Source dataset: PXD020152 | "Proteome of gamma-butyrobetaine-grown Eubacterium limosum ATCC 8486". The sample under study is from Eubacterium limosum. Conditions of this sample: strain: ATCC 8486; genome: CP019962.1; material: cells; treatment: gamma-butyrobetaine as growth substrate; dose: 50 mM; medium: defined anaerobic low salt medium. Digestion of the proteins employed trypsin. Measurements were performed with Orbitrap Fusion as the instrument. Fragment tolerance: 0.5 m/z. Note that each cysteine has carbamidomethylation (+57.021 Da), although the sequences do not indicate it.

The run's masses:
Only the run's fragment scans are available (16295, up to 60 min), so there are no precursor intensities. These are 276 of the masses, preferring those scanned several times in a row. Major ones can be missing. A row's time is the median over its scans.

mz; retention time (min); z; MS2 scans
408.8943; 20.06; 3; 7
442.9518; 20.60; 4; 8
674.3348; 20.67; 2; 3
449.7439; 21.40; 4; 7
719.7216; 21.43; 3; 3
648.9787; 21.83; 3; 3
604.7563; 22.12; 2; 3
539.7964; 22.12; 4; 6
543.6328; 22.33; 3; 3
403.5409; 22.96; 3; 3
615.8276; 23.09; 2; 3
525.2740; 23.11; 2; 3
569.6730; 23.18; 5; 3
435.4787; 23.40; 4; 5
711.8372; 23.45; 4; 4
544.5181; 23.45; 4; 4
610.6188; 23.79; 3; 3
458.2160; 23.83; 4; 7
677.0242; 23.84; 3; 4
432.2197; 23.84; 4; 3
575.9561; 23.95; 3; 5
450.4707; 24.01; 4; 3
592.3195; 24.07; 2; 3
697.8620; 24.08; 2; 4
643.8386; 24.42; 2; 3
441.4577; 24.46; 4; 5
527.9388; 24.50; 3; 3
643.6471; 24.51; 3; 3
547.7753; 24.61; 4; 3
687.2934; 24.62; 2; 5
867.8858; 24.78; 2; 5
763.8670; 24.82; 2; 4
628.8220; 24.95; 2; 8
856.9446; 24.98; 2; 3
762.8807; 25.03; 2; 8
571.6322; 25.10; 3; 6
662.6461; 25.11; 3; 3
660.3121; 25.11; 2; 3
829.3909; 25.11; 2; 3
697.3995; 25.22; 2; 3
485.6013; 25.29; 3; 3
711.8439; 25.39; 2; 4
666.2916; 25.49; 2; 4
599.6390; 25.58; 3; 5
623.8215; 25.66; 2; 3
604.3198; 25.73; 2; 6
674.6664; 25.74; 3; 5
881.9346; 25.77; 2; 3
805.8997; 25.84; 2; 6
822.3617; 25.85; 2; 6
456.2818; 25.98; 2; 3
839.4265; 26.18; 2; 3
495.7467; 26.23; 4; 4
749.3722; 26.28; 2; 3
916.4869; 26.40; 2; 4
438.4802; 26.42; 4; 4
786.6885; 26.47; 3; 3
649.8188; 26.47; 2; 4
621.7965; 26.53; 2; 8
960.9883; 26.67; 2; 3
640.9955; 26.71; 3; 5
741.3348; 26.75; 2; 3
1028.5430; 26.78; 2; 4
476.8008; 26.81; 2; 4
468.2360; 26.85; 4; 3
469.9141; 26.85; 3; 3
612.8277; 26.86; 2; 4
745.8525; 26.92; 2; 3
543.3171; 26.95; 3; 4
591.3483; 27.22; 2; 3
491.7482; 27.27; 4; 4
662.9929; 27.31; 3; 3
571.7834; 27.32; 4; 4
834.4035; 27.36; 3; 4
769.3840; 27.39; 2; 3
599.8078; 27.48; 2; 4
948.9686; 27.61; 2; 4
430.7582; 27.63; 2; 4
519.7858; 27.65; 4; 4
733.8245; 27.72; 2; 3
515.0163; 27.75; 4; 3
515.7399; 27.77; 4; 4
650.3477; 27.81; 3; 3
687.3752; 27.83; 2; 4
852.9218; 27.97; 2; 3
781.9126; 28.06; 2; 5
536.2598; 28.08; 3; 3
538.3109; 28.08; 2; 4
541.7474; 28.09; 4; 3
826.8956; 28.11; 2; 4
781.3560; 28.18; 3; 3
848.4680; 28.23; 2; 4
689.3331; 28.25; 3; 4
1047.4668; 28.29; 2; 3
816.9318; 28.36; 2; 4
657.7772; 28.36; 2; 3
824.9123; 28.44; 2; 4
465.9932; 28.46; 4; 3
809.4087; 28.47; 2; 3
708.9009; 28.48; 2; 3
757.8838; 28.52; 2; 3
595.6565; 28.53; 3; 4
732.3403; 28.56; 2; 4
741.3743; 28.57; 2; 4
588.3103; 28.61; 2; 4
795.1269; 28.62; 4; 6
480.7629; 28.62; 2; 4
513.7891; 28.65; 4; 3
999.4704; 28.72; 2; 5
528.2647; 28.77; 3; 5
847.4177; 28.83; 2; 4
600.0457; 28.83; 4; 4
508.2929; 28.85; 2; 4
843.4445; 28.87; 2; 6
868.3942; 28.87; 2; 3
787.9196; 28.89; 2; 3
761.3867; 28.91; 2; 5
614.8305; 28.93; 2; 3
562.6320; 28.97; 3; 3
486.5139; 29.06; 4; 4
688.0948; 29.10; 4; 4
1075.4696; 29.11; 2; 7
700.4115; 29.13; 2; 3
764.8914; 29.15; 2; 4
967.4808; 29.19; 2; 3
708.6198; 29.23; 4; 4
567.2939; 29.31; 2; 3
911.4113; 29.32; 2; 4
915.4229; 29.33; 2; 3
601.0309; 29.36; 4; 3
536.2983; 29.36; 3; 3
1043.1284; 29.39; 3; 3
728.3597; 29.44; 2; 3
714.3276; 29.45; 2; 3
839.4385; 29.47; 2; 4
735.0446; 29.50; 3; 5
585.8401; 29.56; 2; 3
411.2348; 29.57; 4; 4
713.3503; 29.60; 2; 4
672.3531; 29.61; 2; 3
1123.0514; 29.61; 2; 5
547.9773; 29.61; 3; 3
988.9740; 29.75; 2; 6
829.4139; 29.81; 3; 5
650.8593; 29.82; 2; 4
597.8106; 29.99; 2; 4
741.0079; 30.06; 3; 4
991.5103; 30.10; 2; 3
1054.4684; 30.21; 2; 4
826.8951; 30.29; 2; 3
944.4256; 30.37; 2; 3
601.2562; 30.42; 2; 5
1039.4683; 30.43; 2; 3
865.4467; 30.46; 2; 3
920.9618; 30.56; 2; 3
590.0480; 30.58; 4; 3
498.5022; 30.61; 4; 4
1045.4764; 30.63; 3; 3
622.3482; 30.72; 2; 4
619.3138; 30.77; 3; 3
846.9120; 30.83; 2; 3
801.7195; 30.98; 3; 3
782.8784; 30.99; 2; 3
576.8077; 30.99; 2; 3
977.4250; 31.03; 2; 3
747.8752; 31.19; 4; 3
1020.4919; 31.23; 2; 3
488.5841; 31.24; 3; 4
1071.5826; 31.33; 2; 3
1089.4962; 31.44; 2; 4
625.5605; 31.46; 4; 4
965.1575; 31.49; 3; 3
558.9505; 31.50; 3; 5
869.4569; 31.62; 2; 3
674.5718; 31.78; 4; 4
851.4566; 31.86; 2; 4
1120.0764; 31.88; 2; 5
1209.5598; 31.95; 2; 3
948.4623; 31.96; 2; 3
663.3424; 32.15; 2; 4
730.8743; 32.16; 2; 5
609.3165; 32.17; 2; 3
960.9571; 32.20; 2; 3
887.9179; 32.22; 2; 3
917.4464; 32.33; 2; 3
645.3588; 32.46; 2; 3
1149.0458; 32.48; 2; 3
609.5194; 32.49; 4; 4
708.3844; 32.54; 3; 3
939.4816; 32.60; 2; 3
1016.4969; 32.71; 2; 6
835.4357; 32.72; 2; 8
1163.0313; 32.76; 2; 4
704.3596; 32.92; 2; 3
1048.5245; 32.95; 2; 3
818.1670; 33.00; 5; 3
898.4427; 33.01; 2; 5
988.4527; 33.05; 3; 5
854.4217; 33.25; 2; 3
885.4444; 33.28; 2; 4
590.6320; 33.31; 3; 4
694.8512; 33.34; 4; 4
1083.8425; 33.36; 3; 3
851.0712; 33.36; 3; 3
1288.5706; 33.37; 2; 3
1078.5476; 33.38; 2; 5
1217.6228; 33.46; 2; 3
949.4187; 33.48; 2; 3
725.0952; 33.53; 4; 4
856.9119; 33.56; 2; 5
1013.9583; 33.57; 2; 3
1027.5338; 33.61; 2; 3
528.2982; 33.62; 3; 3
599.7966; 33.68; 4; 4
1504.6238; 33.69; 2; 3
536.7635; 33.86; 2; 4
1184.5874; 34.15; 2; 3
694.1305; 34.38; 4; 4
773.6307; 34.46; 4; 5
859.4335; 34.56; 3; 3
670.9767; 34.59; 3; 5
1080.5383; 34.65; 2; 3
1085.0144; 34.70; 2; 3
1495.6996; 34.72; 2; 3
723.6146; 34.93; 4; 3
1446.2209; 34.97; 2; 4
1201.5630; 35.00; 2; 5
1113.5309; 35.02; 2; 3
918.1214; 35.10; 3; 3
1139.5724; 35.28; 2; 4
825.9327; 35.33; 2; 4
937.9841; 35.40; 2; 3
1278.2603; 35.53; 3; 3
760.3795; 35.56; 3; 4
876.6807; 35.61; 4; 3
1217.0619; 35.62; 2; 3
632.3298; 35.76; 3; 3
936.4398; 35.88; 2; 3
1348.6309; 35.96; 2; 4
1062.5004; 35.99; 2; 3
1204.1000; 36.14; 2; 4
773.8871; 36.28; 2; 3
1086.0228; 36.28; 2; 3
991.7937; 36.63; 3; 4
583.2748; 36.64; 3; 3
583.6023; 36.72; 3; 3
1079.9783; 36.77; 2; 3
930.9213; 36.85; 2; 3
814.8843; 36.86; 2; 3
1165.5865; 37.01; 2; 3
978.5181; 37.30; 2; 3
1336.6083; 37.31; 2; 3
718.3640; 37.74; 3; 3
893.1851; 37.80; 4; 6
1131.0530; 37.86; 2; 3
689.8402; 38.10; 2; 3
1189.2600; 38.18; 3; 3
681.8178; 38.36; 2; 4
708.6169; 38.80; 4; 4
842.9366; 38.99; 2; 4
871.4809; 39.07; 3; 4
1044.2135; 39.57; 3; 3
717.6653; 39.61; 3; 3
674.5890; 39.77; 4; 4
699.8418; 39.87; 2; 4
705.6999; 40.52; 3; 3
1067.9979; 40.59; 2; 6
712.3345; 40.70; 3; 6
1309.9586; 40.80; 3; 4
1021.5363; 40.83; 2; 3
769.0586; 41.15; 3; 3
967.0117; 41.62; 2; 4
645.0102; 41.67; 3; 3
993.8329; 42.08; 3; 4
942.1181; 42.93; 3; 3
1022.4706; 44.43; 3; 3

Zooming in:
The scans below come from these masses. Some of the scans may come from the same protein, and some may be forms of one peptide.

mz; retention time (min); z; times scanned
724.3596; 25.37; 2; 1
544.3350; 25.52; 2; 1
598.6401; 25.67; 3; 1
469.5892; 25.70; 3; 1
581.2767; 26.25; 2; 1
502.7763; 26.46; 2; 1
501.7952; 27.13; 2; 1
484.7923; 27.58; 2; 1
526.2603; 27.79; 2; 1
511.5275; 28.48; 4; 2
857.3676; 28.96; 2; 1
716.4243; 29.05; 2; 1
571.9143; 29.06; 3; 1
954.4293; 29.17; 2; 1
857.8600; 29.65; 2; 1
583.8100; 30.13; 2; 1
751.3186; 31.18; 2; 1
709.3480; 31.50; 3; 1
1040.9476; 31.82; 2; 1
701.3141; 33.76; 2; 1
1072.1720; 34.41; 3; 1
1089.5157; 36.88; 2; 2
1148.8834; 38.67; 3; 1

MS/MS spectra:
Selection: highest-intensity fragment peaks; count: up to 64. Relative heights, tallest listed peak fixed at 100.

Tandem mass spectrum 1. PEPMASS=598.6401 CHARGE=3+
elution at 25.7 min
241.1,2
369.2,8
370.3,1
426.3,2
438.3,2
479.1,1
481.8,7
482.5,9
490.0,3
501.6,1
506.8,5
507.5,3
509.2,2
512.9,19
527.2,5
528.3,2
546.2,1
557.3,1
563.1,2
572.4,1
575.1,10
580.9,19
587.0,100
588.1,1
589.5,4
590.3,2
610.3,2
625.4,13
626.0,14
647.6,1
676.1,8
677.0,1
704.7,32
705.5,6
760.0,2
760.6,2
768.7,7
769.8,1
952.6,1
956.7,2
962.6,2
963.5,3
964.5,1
Top hit: EEQGTTGIGEGIAIPHGK (confidence 0.90)
Peaks accounted for: y10 2+ at 490.0 | y12 2+ at 575.1 | y13 2+ at 625.4 | y14 2+ at 676.1 | y15 2+ at 704.7 | y16 2+ at 768.7 | y16 3+ at 512.9 | b12 2+ at 587.0 | b3-H2O at 369.2 | b4-H2O at 426.3 | b5-H2O at 527.2 | b3-H2O 13C at 370.3 | b5-H2O 13C at 528.3

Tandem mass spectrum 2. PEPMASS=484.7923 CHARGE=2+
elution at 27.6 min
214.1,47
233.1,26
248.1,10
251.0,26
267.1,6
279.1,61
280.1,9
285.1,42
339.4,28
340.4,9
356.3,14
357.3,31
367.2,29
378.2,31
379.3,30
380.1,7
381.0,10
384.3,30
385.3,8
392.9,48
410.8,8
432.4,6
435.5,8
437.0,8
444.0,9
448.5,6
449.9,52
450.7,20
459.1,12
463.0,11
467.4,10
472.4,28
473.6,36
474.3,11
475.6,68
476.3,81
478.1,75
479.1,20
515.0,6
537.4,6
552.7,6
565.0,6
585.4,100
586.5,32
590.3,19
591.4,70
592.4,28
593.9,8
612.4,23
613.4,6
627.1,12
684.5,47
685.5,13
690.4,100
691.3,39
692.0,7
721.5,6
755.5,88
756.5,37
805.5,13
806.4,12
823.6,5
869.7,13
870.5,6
Top hit: VNAVLDPLK (confidence 0.99)
Peaks accounted for: y3 at 357.3 | y4 at 472.4 | y5 at 585.4 | y6 at 684.5 | y7 at 755.5 | y7 2+ at 378.2 | y8 at 869.7 | y8 2+ at 435.5 | b2 at 214.1 | b3 at 285.1 | b4 at 384.3 | b6 at 612.4 | y3-H2O at 339.4 | b3-H2O at 267.1 | b4-NH3 at 367.2 | b8-NH3 at 805.5 | precursor-H2O 2+ at 475.6 | b4 13C at 385.3 | y5 13C at 586.5 | b6 13C at 613.4 | y6 13C at 685.5 | y7 13C at 756.5

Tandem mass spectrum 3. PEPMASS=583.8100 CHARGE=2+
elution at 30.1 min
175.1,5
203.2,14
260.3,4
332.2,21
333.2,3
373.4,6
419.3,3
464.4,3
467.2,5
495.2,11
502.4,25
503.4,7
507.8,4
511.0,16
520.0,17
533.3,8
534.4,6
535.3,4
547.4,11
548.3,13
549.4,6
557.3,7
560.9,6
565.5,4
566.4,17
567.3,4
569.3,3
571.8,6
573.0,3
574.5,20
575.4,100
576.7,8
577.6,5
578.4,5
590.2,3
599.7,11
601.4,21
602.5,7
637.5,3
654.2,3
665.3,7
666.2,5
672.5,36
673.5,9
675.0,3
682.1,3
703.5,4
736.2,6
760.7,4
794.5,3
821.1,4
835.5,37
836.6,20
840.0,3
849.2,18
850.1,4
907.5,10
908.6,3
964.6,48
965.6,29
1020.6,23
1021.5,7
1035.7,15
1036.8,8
Top hit: MAEYAVELIK (confidence 0.99)
Peaks accounted for: y2 at 260.3 | y3 at 373.4 | y4 at 502.4 | y5 at 601.4 | y6 at 672.5 | y7 at 835.5 | y8 at 964.6 | y9 at 1035.7 | b2 at 203.2 | b3 at 332.2 | b4 at 495.2 | b6 at 665.3 | b7 at 794.5 | b8 at 907.5 | b9 at 1020.6 | b5-H2O at 548.3 | a2 at 175.1 | a4 at 467.2 | y4 13C at 503.4 | y5 13C at 602.5 | y6 13C at 673.5 | y7 13C at 836.6 | b8 13C at 908.6 | y8 13C at 965.6 | b9 13C at 1021.5 | y9 13C at 1036.8

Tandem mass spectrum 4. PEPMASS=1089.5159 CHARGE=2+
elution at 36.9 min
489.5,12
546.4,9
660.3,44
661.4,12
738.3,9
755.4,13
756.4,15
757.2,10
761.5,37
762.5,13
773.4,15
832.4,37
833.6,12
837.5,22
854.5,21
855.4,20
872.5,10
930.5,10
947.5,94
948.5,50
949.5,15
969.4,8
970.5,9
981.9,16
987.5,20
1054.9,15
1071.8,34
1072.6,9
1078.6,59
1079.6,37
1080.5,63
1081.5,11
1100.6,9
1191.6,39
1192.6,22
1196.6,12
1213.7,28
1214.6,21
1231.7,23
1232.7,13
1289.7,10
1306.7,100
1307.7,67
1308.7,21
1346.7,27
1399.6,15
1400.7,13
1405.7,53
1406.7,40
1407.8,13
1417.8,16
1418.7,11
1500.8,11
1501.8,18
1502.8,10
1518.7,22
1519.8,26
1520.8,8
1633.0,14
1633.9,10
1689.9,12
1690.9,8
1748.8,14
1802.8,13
Top hit: SETIDNLVDLMDATGNLNDK (confidence 0.99)
Peaks accounted for: y7 at 761.5 | y8 at 832.4 | y9 at 947.5 | y10 at 1078.6 | y11 at 1191.6 | y12 at 1306.7 | y13 at 1405.7 | y15 at 1633.0 | b5 at 546.4 | b7 at 773.4 | b8 at 872.5 | b9 at 987.5 | b10 at 1100.6 | b11 at 1231.7 | b12 at 1346.7 | b13 at 1417.8 | b16 at 1689.9 | b17 at 1802.8 | y9-NH3 at 930.5 | b7-H2O at 755.4 | b7-NH3 at 756.4 | b8-H2O at 854.5 | b9-H2O at 969.4 | b9-NH3 at 970.5 | b13-H2O at 1399.6 | y6 or b6 at 660.3 | y14-H2O or b14-H2O at 1500.8 | y14-NH3 or b14-NH3 at 1501.8 | b14 or y14 at 1518.7 | precursor-H2O 2+ at 1080.5 | y7 13C at 762.5 | y8 13C at 833.6 | y9 13C at 948.5 | y10 13C at 1079.6 | y11 13C at 1192.6 | b11 13C at 1232.7 | y12 13C at 1307.7 | y13 13C at 1406.7 | b13 13C at 1418.7 | y15 13C at 1633.9 | b16 13C at 1690.9

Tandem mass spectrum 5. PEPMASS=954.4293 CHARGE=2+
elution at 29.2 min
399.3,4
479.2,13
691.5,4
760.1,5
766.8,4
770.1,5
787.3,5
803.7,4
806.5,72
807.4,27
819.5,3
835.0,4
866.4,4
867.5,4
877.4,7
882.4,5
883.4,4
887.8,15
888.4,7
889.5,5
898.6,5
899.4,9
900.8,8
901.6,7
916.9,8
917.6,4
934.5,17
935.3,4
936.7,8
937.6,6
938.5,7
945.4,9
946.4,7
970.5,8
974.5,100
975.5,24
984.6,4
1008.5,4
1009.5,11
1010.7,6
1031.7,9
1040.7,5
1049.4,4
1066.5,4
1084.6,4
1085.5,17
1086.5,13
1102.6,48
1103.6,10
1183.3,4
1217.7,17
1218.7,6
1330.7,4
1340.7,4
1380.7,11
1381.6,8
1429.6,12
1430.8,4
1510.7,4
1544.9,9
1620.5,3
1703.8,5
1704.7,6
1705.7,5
Top hit: LGLDEYDQPAPMVDCGK (confidence 0.99)
Peaks accounted for: y4 at 479.2 | y8 at 877.4 | y9 at 974.5 | y10 at 1102.6 | y11 at 1217.7 | y12 at 1380.7 | b4 at 399.3 | b6 at 691.5 | b8 at 934.5 | b9 at 1031.7 | b12 at 1330.7 | b13 at 1429.6 | b14 at 1544.9 | b15 at 1704.7 | b8-NH3 at 917.6 | y7 or b7 at 806.5 | b10-NH3 or y10-NH3 at 1085.5 | precursor-H2O 2+ at 945.4 | b8 13C at 935.3 | y9 13C at 975.5 | y10 13C at 1103.6 | y11 13C at 1218.7 | y12 13C at 1381.6 | b13 13C at 1430.8 | b15 13C at 1705.7

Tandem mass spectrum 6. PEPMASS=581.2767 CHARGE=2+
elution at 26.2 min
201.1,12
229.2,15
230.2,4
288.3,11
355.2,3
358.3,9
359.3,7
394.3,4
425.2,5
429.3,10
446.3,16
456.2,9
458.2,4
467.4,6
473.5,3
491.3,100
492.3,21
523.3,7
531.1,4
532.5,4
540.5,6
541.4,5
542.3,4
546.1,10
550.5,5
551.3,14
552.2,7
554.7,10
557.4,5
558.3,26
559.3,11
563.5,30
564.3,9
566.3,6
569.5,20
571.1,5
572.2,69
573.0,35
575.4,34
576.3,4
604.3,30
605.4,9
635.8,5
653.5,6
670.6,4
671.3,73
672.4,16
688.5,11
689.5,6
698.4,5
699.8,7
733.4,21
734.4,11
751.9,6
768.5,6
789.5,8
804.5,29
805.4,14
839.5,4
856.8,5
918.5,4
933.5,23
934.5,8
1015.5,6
Top hit: DLEAELPSCK (confidence 0.99)
Peaks accounted for: y3 at 394.3 | y4 at 491.3 | y5 at 604.3 | y6 at 733.4 | y7 at 804.5 | y8 at 933.5 | y8 2+ at 467.4 | b2 at 229.2 | b3 at 358.3 | b4 at 429.3 | b5 at 558.3 | b6 at 671.3 | b7 at 768.5 | b9 at 1015.5 | a2 at 201.1 | precursor-H2O 2+ at 572.2 | y4 13C at 492.3 | b5 13C at 559.3 | y5 13C at 605.4 | b6 13C at 672.4 | y6 13C at 734.4 | y7 13C at 805.4 | y8 13C at 934.5

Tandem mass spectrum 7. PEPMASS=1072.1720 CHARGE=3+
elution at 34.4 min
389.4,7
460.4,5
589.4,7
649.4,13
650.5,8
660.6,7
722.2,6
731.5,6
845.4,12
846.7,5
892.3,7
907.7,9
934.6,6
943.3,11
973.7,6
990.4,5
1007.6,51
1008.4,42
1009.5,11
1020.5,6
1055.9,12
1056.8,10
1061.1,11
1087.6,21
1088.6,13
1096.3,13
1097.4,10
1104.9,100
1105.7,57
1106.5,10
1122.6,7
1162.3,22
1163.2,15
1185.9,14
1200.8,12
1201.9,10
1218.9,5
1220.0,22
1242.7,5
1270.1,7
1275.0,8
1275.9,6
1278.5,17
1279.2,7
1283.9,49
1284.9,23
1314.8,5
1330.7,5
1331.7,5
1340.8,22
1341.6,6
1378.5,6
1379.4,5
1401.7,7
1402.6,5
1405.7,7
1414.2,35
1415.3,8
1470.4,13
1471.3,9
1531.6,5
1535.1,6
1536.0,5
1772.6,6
Top hit: STEAFIENDPPEAEELNQLNQNAAEALEK (confidence 0.99)
Peaks accounted for: y4 at 460.4 | y5 at 589.4 | y6 at 660.6 | y7 at 731.5 | y8 at 845.4 | y9 at 973.7 | y10 at 1087.6 | y11 at 1200.8 | y13 2+ at 722.2 | y16 2+ at 907.7 | y17 2+ at 943.3 | y20 2+ at 1104.9 | y21 2+ at 1162.3 | y23 2+ at 1283.9 | b6 at 649.4 | b12 at 1330.7 | b13 at 1401.7 | b21 2+ at 1185.9 | b22 2+ at 1242.7 | b23 2+ at 1278.5 | b25 2+ at 1378.5 | b27 2+ at 1470.4 | b28 2+ at 1535.1 | b9-NH3 at 990.4 | b9 or y18 2+ at 1007.6 | b19-H2O 2+ or y19 2+ at 1055.9 | y10 13C at 1088.6 | y11 13C at 1201.9 | b13 13C at 1402.6

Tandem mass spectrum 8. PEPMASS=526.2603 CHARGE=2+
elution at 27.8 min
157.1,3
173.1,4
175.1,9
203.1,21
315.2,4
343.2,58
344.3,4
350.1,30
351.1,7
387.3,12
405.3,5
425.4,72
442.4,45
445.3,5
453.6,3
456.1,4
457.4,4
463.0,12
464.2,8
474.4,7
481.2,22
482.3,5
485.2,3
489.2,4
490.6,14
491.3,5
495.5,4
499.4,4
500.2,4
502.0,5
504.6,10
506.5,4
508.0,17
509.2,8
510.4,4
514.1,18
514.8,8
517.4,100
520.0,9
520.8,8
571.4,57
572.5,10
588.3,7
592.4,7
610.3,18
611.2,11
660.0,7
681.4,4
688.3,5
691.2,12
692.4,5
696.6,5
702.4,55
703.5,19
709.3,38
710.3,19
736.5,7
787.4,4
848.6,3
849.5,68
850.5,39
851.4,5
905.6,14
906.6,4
Top hit: SDFMEVPVK (confidence 0.99)
Peaks accounted for: y3 at 343.2 | y4 at 442.4 | y5 at 571.4 | y6 at 702.4 | y7 at 849.5 | y7 2+ at 425.4 | b2 at 203.1 | b3 at 350.1 | b4 at 481.2 | b5 at 610.3 | b6 at 709.3 | b8 at 905.6 | b6-H2O at 691.2 | a2 at 175.1 | precursor-H2O 2+ at 517.4 | b3 13C at 351.1 | b4 13C at 482.3 | y5 13C at 572.5 | b6-H2O 13C at 692.4 | y6 13C at 703.5 | b6 13C at 710.3 | y7 13C at 850.5 | b8 13C at 906.6

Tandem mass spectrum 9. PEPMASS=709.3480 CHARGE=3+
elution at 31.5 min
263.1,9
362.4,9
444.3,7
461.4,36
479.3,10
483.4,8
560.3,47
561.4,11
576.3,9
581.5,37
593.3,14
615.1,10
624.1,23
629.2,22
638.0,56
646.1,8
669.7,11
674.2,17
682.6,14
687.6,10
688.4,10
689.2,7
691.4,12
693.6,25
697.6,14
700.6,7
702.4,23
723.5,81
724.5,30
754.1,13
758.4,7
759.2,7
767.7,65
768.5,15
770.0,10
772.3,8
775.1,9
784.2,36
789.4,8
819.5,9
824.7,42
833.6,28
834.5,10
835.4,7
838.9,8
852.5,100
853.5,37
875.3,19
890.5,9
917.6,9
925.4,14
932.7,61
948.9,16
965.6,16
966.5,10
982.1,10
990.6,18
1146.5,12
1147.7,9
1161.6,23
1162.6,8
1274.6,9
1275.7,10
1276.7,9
Top hit: FDDTNPVKEDIEYVNSIK (confidence 0.99)
Peaks accounted for: y4 at 461.4 | y5 at 560.3 | y6 at 723.5 | y6 2+ at 362.4 | y7 at 852.5 | y8 at 965.6 | y8 2+ at 483.4 | y11 2+ at 669.7 | y13 2+ at 767.7 | y14 2+ at 824.7 | y15 2+ at 875.3 | y16 2+ at 932.7 | b2 at 263.1 | b4 at 479.3 | b5 at 593.3 | b7 at 789.4 | b8 at 917.6 | b10 at 1161.6 | b10 2+ at 581.5 | b11 at 1274.6 | b11 2+ at 638.0 | b12 2+ at 702.4 | b13 2+ at 784.2 | b14 2+ at 833.6 | b15 2+ at 890.5 | y4-NH3 at 444.3 | y13-H2O 2+ at 758.4 | b5-NH3 at 576.3 | b7-NH3 at 772.3 | b12-H2O 2+ at 693.6 | b13-H2O 2+ at 775.1 | y5 13C at 561.4 | y6 13C at 724.5 | y7 13C at 853.5 | y8 13C at 966.5 | b10 13C at 1162.6

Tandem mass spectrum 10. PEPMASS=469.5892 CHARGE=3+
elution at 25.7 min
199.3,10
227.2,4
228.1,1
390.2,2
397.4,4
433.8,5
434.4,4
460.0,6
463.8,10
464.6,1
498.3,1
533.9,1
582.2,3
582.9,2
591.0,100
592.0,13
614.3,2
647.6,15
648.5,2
Top hit: LINATDKDEFLK (confidence 0.90)
Peaks accounted for: y10 2+ at 591.0 | y11 2+ at 647.6 | b2 at 227.2 | a2 at 199.3 | precursor-H2O 3+ at 463.8

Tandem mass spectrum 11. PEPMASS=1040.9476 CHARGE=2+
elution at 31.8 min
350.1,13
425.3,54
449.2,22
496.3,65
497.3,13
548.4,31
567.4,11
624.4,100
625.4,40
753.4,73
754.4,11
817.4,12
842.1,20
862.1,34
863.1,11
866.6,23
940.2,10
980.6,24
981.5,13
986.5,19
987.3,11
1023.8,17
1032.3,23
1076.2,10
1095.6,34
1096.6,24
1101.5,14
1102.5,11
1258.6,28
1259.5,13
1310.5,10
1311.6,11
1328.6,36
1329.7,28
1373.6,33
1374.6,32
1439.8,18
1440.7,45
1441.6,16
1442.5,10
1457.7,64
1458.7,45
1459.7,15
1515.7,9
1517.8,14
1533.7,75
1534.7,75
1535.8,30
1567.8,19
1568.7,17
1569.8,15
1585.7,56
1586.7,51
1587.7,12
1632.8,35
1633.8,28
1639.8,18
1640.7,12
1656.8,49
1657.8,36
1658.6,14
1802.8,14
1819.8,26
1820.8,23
Top hit: DSFVVCDYDNLEGAAYSR (confidence 0.99)
Peaks accounted for: y3 at 425.3 | y4 at 496.3 | y5 at 567.4 | y6 at 624.4 | y7 at 753.4 | y9 at 980.6 | y10 at 1095.6 | y11 at 1258.6 | y12 at 1373.6 | y13 at 1533.7 | y14 at 1632.8 | y16 2+ at 940.2 | b3 at 350.1 | b4 at 449.2 | b8 at 986.5 | b9 at 1101.5 | b11 at 1328.6 | b12 at 1457.7 | b14 at 1585.7 | b15 at 1656.8 | b16 at 1819.8 | y13-H2O at 1515.7 | b11-H2O at 1310.5 | b11-NH3 at 1311.6 | b14-H2O at 1567.8 | b15-NH3 at 1639.8 | b16-NH3 at 1802.8 | b5 or y10 2+ at 548.4 | y8 or y15 2+ at 866.6 | precursor-H2O 2+ at 1032.3 | y4 13C at 497.3 | y6 13C at 625.4 | y7 13C at 754.4 | y9 13C at 981.5 | b8 13C at 987.3 | y10 13C at 1096.6 | b9 13C at 1102.5 | y11 13C at 1259.5 | b11 13C at 1329.7 | y12 13C at 1374.6 | b12 13C at 1458.7 | y13 13C at 1534.7 | b14 13C at 1586.7 | y14 13C at 1633.8 | b15-NH3 13C at 1640.7 | b15 13C at 1657.8 | b16 13C at 1820.8

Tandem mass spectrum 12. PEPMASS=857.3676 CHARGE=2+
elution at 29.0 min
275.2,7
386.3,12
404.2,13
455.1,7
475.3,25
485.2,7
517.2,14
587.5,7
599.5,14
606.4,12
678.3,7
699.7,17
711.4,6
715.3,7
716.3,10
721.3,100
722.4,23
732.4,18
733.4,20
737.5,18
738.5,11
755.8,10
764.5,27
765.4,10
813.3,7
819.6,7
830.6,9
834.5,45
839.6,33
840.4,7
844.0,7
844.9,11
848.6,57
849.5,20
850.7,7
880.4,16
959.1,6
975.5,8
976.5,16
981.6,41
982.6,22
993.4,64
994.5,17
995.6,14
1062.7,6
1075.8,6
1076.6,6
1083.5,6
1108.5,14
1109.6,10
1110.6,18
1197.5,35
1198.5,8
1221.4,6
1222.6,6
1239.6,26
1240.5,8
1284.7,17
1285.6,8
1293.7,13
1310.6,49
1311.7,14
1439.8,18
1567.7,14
Top hit: DAENSSEFIDMAEQK (confidence 0.99)
Peaks accounted for: y2 at 275.2 | y3 at 404.2 | y4 at 475.3 | y5 at 606.4 | y6 at 721.3 | y7 at 834.5 | y8 at 981.6 | y9 at 1110.6 | y10 at 1197.5 | y10 2+ at 599.5 | y11 at 1284.7 | y13 2+ at 764.5 | b5 at 517.2 | b7 at 733.4 | b8 at 880.4 | b9 at 993.4 | b10 at 1108.5 | b11 at 1239.6 | b12 at 1310.6 | b13 at 1439.8 | b14 at 1567.7 | y3-H2O at 386.3 | b7-H2O at 715.3 | b7-NH3 at 716.3 | b9-H2O at 975.5 | b9-NH3 at 976.5 | b11-H2O at 1221.4 | b11-NH3 at 1222.6 | precursor-H2O 2+ at 848.6 | y6 13C at 722.4 | y8 13C at 982.6 | b9 13C at 994.5 | b10 13C at 1109.6 | y10 13C at 1198.5 | b11 13C at 1240.5 | y11 13C at 1285.6 | b12 13C at 1311.7

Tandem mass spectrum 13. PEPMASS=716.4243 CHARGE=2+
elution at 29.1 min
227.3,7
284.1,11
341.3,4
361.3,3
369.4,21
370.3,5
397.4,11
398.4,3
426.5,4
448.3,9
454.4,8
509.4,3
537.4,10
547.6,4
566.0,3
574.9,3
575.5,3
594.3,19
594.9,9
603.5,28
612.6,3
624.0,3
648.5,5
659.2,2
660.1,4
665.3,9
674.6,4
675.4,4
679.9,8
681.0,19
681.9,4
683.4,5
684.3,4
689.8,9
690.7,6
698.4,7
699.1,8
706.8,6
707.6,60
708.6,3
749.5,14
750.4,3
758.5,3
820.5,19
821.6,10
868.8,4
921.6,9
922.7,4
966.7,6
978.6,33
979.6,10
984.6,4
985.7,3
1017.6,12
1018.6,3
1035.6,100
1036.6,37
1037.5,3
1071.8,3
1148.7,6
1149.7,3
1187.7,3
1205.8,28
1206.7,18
Top hit: LIGIGGTATTVSTIK (confidence 0.99)
Peaks accounted for: y3 at 361.3 | y4 at 448.3 | y6 at 648.5 | y7 at 749.5 | y8 at 820.5 | y9 at 921.6 | y10 at 978.6 | y11 at 1035.6 | y12 at 1148.7 | y12 2+ at 574.9 | y13 at 1205.8 | y13 2+ at 603.5 | b2 at 227.3 | b3 at 284.1 | b4 at 397.4 | b5 at 454.4 | b7 at 612.6 | b8 at 683.4 | b11 at 984.6 | y11-H2O at 1017.6 | y13-H2O at 1187.7 | b11-H2O at 966.7 | a4 at 369.4 | b7-H2O or y13-H2O 2+ at 594.3 | precursor-H2O 2+ at 707.6 | b4 13C at 398.4 | y7 13C at 750.4 | y8 13C at 821.6 | y9 13C at 922.7 | y10 13C at 979.6 | b11 13C at 985.7 | y11 13C at 1036.6 | y12 13C at 1149.7 | y13 13C at 1206.7

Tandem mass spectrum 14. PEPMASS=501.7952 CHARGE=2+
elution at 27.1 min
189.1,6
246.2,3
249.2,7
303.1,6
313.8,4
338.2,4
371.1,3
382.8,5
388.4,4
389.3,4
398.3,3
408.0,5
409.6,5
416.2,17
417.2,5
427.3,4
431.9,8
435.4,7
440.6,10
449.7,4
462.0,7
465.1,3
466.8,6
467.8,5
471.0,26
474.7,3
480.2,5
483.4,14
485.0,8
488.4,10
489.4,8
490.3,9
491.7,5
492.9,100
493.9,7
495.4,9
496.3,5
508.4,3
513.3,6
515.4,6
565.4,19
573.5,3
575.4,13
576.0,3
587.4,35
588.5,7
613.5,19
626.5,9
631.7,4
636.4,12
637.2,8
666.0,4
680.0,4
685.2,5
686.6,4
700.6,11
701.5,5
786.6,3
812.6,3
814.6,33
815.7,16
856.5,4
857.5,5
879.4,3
Top hit: STNLVEIVK (confidence 0.99)
Peaks accounted for: y2 at 246.2 | y4 at 488.4 | y5 at 587.4 | y6 at 700.6 | y7 at 814.6 | b2 at 189.1 | b3 at 303.1 | b4 at 416.2 | b5 at 515.4 | b8 at 856.5 | b4-H2O at 398.3 | b6-H2O at 626.5 | precursor-H2O 2+ at 492.9 | b4 13C at 417.2 | y5 13C at 588.5 | y6 13C at 701.5 | y7 13C at 815.7

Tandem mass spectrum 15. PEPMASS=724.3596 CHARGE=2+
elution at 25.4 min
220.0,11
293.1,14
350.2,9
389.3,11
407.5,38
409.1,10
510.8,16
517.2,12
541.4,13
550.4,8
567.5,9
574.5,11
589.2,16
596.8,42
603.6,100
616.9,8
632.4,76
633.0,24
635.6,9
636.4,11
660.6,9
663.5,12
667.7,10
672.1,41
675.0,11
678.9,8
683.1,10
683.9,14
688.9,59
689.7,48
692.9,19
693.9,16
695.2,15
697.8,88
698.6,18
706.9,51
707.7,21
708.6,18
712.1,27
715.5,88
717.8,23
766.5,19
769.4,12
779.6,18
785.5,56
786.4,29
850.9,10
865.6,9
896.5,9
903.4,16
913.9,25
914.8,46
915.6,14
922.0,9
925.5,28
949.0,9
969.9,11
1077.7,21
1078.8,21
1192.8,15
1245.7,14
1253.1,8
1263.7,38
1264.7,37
Top hit: ALADYESYKPYK (confidence 0.99)
Peaks accounted for: y3 at 407.5 | y6 at 785.5 | y7 at 914.8 | y8 at 1077.7 | y9 at 1192.8 | y9 2+ at 596.8 | y10 at 1263.7 | y10 2+ at 632.4 | y11 2+ at 688.9 | b6 at 663.5 | y10-H2O at 1245.7 | precursor-H2O 2+ at 715.5 | y6 13C at 786.4 | y7 13C at 915.6 | y10 13C at 1264.7

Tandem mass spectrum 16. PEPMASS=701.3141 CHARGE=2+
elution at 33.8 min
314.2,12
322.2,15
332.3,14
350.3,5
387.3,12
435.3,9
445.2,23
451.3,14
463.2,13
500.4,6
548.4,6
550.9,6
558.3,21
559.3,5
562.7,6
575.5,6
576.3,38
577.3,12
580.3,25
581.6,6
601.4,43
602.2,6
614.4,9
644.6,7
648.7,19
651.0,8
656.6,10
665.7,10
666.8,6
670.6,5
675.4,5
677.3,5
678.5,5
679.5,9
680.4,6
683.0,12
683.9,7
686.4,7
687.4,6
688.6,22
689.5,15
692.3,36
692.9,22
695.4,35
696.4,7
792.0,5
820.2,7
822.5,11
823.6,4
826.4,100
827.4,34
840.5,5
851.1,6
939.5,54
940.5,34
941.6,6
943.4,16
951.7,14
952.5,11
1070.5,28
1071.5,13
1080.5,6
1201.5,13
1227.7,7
Top hit: LSMMLMDEEFR (confidence 0.99)
Peaks accounted for: y2 at 322.2 | y3 at 451.3 | y4 at 580.3 | y5 at 695.4 | y6 at 826.4 | y7 at 939.5 | y8 at 1070.5 | y9 at 1201.5 | y9 2+ at 601.4 | b3 at 332.3 | b4 at 463.2 | b5 at 576.3 | b7 at 822.5 | b9 at 1080.5 | b10 at 1227.7 | y5-H2O at 677.3 | b3-H2O at 314.2 | b4-H2O at 445.2 | b5-H2O at 558.3 | a4 at 435.3 | a5 at 548.4 | precursor-H2O 2+ at 692.3 | b5 13C at 577.3 | y5 13C at 696.4 | b7 13C at 823.6 | y6 13C at 827.4 | y7 13C at 940.5 | y8 13C at 1071.5

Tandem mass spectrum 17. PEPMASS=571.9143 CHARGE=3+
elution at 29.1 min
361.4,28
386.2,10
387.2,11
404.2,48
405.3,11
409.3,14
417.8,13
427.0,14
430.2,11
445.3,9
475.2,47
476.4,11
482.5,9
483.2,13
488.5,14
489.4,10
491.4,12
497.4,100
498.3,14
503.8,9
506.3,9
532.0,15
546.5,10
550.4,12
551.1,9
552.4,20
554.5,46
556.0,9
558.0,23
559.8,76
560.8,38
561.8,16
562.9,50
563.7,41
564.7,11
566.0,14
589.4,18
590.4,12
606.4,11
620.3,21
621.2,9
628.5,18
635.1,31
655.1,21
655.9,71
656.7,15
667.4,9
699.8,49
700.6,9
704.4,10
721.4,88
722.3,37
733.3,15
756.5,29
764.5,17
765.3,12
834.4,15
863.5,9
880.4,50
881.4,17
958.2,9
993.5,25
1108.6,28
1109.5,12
The same neutral mass as scan 12, at another charge and at about the same time. Shared peaks include scan 12's b9, b10, y3, y4, y5, y6, y7 and y13 2+.
Top hit: DAENSSEFIDMAEQK (confidence 0.99)
Peaks accounted for: y3 at 404.2 | y4 at 475.2 | y5 at 606.4 | y6 at 721.4 | y6 2+ at 361.4 | y7 at 834.4 | y7 2+ at 417.8 | y8 2+ at 491.4 | y9 2+ at 556.0 | y12 2+ at 699.8 | y13 2+ at 764.5 | b4 at 430.2 | b7 at 733.3 | b8 at 880.4 | b9 at 993.5 | b9 2+ at 497.4 | b10 at 1108.6 | b11 2+ at 620.3 | b12 2+ at 655.9 | y3-H2O at 386.2 | y3 13C at 405.3 | y4 13C at 476.4 | y6 13C at 722.3 | b8 13C at 881.4 | b10 13C at 1109.5

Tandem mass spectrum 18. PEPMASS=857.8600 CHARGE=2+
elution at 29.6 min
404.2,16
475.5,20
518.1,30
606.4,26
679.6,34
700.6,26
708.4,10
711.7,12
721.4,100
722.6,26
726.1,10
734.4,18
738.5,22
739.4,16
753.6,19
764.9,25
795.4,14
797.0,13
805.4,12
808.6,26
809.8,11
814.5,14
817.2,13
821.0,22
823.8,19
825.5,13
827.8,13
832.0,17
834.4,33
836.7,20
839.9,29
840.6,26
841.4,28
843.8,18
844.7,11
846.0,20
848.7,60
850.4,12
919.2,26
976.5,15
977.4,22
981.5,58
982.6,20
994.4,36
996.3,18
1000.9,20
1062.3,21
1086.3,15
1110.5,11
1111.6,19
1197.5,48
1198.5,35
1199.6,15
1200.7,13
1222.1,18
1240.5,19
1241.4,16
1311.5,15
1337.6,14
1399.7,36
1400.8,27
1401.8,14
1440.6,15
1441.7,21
Against scan 17, the neutral mass is about 0.98 Da heavier. Recurring here: scan 17's y3, y5, y6, y7 and y13 2+.
Top hit: DAEN(deam)SSEFIDMAEQK (confidence 0.95)
Peaks accounted for: y3 at 404.2 | y5 at 606.4 | y6 at 721.4 | y7 at 834.4 | y8 at 981.5 | y9 at 1110.5 | y10 at 1197.5 | y12 at 1399.7 | y12 2+ at 700.6 | y13 2+ at 764.9 | b5 at 518.1 | b7 at 734.4 | b9 at 994.4 | b11 at 1240.5 | b12 at 1311.5 | b13 at 1440.6 | b9-NH3 at 977.4 | precursor-H2O 2+ at 848.7 | y8 13C at 982.6 | y10 13C at 1198.5 | b11 13C at 1241.4 | y12 13C at 1400.8

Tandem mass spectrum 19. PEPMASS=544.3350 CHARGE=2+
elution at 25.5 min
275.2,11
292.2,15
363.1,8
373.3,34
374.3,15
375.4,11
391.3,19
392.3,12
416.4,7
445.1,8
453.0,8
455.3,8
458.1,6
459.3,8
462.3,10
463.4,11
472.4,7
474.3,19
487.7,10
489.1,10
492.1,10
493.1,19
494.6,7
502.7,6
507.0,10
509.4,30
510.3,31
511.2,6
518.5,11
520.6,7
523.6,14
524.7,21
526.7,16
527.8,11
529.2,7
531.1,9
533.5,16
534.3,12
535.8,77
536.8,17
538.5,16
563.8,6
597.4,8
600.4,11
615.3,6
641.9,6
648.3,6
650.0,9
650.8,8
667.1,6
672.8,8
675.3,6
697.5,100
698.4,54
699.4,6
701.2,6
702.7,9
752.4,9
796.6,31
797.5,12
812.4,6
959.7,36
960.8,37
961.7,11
Top hit: KYVPAIGALR (confidence 0.99)
Peaks accounted for: y4 at 416.4 | y6 at 600.4 | y7 at 697.5 | y8 at 796.6 | y9 at 959.7 | b2 at 292.2 | b3 at 391.3 | b2-NH3 at 275.2 | b3-H2O at 373.3 | precursor-H2O 2+ at 535.8 | y7 13C at 698.4 | y8 13C at 797.5

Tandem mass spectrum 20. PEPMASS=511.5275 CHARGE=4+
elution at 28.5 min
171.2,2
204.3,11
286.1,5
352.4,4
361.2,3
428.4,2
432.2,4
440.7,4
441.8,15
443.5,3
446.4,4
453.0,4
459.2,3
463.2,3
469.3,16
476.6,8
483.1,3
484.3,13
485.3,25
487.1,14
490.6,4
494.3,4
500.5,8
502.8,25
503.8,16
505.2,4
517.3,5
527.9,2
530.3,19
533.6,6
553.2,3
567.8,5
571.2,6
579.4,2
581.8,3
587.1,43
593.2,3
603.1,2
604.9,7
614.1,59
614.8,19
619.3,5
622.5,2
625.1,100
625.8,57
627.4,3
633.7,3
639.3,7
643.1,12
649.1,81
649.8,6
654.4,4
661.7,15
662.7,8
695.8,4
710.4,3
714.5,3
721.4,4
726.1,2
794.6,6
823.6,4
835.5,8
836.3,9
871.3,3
Top hit: VADGIHKPEELISHALEGK (confidence 0.99)
Peaks accounted for: y2 at 204.3 | y5 at 517.3 | y6 at 654.4 | y9 2+ at 484.3 | y12 2+ at 661.7 | y12 3+ at 441.8 | y13 2+ at 726.1 | y14 2+ at 794.6 | y17 3+ at 625.1 | y18 3+ at 649.1 | b2 at 171.2 | b3 at 286.1 | b6 at 593.2 | b7 at 721.4 | y8-H2O at 836.3 | y16 3+ or b11-NH3 2+ at 587.1

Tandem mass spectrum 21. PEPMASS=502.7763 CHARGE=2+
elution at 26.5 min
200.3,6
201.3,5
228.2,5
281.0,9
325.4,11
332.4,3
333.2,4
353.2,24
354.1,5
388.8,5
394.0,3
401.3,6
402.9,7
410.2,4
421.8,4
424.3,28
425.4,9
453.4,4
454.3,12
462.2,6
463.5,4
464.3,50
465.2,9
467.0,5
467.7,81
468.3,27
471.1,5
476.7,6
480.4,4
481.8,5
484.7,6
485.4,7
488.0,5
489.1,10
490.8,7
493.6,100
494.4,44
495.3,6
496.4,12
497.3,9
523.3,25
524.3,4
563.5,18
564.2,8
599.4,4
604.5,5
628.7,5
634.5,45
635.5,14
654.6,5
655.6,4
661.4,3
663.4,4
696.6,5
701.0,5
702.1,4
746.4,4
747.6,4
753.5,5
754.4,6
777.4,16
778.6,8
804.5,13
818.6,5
Top hit: EAGLAVMVSK (confidence 0.99)
Peaks accounted for: y3 at 333.2 | y4 at 464.3 | y5 at 563.5 | y6 at 634.5 | y8 at 804.5 | b4-H2O at 353.2 | b5-H2O at 424.3 | b6-H2O at 523.3 | b8-H2O at 753.5 | precursor-H2O 2+ at 493.6 | b4-H2O 13C at 354.1 | b5-H2O 13C at 425.4 | y4 13C at 465.2 | b6-H2O 13C at 524.3 | y6 13C at 635.5

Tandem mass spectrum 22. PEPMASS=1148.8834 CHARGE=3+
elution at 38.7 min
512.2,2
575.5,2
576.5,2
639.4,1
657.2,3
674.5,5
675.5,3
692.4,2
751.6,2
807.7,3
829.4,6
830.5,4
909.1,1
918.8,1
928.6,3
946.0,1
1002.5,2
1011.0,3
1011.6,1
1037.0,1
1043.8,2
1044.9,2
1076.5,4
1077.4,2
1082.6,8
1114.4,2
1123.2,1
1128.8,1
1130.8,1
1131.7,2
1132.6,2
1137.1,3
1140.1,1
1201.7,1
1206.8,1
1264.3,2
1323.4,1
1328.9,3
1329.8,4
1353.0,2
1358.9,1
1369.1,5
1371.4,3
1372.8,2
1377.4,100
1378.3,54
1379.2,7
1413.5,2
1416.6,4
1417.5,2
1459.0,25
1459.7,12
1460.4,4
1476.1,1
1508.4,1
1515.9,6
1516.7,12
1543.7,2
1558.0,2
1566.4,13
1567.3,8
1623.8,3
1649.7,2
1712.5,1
Top hit: VTITNYPEDQIEWLEIETNLDVPEMGMHK (confidence 0.90)
Peaks accounted for: y7 at 829.4 | y14 2+ at 807.7 | y22 2+ at 1328.9 | y23 2+ at 1377.4 | y24 2+ at 1459.0 | y25 3+ at 1011.0 | y26 2+ at 1566.4 | y27 3+ at 1082.6 | b6 at 692.4 | b5-NH3 at 512.2 | b6-H2O at 674.5

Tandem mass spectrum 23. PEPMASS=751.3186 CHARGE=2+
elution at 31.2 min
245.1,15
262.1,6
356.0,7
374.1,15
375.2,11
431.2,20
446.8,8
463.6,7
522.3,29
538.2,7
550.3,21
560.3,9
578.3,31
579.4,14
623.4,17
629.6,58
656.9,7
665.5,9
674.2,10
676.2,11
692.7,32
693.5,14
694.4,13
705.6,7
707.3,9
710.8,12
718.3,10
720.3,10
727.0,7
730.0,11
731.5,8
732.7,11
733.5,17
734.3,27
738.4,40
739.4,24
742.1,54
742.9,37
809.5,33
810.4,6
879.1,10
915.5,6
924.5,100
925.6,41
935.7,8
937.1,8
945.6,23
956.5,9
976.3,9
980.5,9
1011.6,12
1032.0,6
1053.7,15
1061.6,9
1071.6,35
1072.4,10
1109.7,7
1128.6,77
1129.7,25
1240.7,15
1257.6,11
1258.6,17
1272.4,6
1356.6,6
Top hit: DEEGFDADTFLDK (confidence 0.99)
Peaks accounted for: y2 at 262.1 | y4 at 522.3 | y5 at 623.4 | y6 at 738.4 | y7 at 809.5 | y8 at 924.5 | y9 at 1071.6 | y10 at 1128.6 | y11 at 1257.6 | y11 2+ at 629.6 | b2 at 245.1 | b3 at 374.1 | b4 at 431.2 | b5 at 578.3 | b9 at 980.5 | b3-H2O at 356.0 | b5-H2O at 560.3 | a5 at 550.3 | b11 or y11-NH3 at 1240.7 | precursor-H2O 2+ at 742.1 | b5 13C at 579.4 | y6 13C at 739.4 | y7 13C at 810.4 | y8 13C at 925.6 | y10 13C at 1129.7

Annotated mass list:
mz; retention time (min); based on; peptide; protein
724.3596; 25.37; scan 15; ALADYESYKPYK; Ppx/GppA phosphatase family protein (A0ABT5UUX9)
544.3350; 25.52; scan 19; KYVPAIGALR; NADH dehydrogenase (A0AAC9W1Z3)
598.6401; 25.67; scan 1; EEQGTTGIGEGIAIPHGK; Fructose-specific PTS transporter subunit EIIC (A0AAC9W3Z9)
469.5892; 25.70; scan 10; LINATDKDEFLK; Fructose-specific PTS transporter subunit EIIC (A0AAC9W3Z9)
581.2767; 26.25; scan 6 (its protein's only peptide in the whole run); DLEAELPSCK; Transcriptional regulator (A0AAC9W3A5) (rests on one peptide)
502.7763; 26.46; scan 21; EAGLAVMVSK; Fructose-specific PTS transporter subunit EIIC (A0AAC9W3Z9)
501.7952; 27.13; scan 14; STNLVEIVK; NADH dehydrogenase (A0AAC9W1Z3)
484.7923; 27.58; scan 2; VNAVLDPLK; Glutamine--tRNA ligase (A0ABT5UMG4)
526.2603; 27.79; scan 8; SDFMEVPVK; Glutamine--tRNA ligase (A0ABT5UMG4)
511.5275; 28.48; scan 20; VADGIHKPEELISHALEGK; Fructose-specific PTS transporter subunit EIIC (A0AAC9W3Z9)
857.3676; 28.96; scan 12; DAENSSEFIDMAEQK; Ppx/GppA phosphatase family protein (A0ABT5UUX9)
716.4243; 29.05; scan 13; LIGIGGTATTVSTIK; Ppx/GppA phosphatase family protein (A0ABT5UUX9)
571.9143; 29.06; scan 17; DAENSSEFIDMAEQK; Ppx/GppA phosphatase family protein (A0ABT5UUX9)
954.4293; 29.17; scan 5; LGLDEYDQPAPMVDCGK; NADH dehydrogenase (A0AAC9W1Z3)
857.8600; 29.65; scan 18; DAEN(deam)SSEFIDMAEQK; Ppx/GppA phosphatase family protein (A0ABT5UUX9)
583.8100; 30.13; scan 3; MAEYAVELIK; Glutamine--tRNA ligase (A0ABT5UMG4)
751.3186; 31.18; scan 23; DEEGFDADTFLDK; Glutamine--tRNA ligase (A0ABT5UMG4)
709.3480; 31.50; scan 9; FDDTNPVKEDIEYVNSIK; Glutamine--tRNA ligase (A0ABT5UMG4)
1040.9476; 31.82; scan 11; DSFVVCDYDNLEGAAYSR; Ppx/GppA phosphatase family protein (A0ABT5UUX9)
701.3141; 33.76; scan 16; LSMMLMDEEFR; Fructose-specific PTS transporter subunit EIIC (A0AAC9W3Z9)
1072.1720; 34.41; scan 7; STEAFIENDPPEAEELNQLNQNAAEALEK; Ppx/GppA phosphatase family protein (A0ABT5UUX9)
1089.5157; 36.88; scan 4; SETIDNLVDLMDATGNLNDK; Fructose-specific PTS transporter subunit EIIC (A0AAC9W3Z9)
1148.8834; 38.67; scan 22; VTITNYPEDQIEWLEIETNLDVPEMGMHK; Glutamine--tRNA ligase (A0ABT5UMG4)

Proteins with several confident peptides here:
- Scans 1, 4, 10, 16, 20 and 21: 6 peptides of Fructose-specific PTS transporter subunit EIIC (B2M23_13045, A0AAC9W3Z9). These scans cover residues 22-41, 52-69, 75-84, 120-130, 133-144 and 274-292 of its 670 residues.
- Scans 2, 3, 8, 9, 22 and 23: 6 peptides of Glutamine--tRNA ligase (PTZ04_07340, A0ABT5UMG4). These scans cover residues 66-83, 107-116, 345-382, 394-402 and 482-494 of its 556 residues.
- Scans 5, 14 and 19: 3 peptides of NADH dehydrogenase (B2M23_06195, A0AAC9W1Z3). These scans cover residues 2-10, 83-92 and 360-376 of its 441 residues.
- Scans 7, 11, 12, 13, 15, 17 and 18: 5 peptides of Ppx/GppA phosphatase family protein (PTZ04_21125, A0ABT5UUX9). These scans cover residues 96-110, 172-227 and 294-311 of its 317 residues.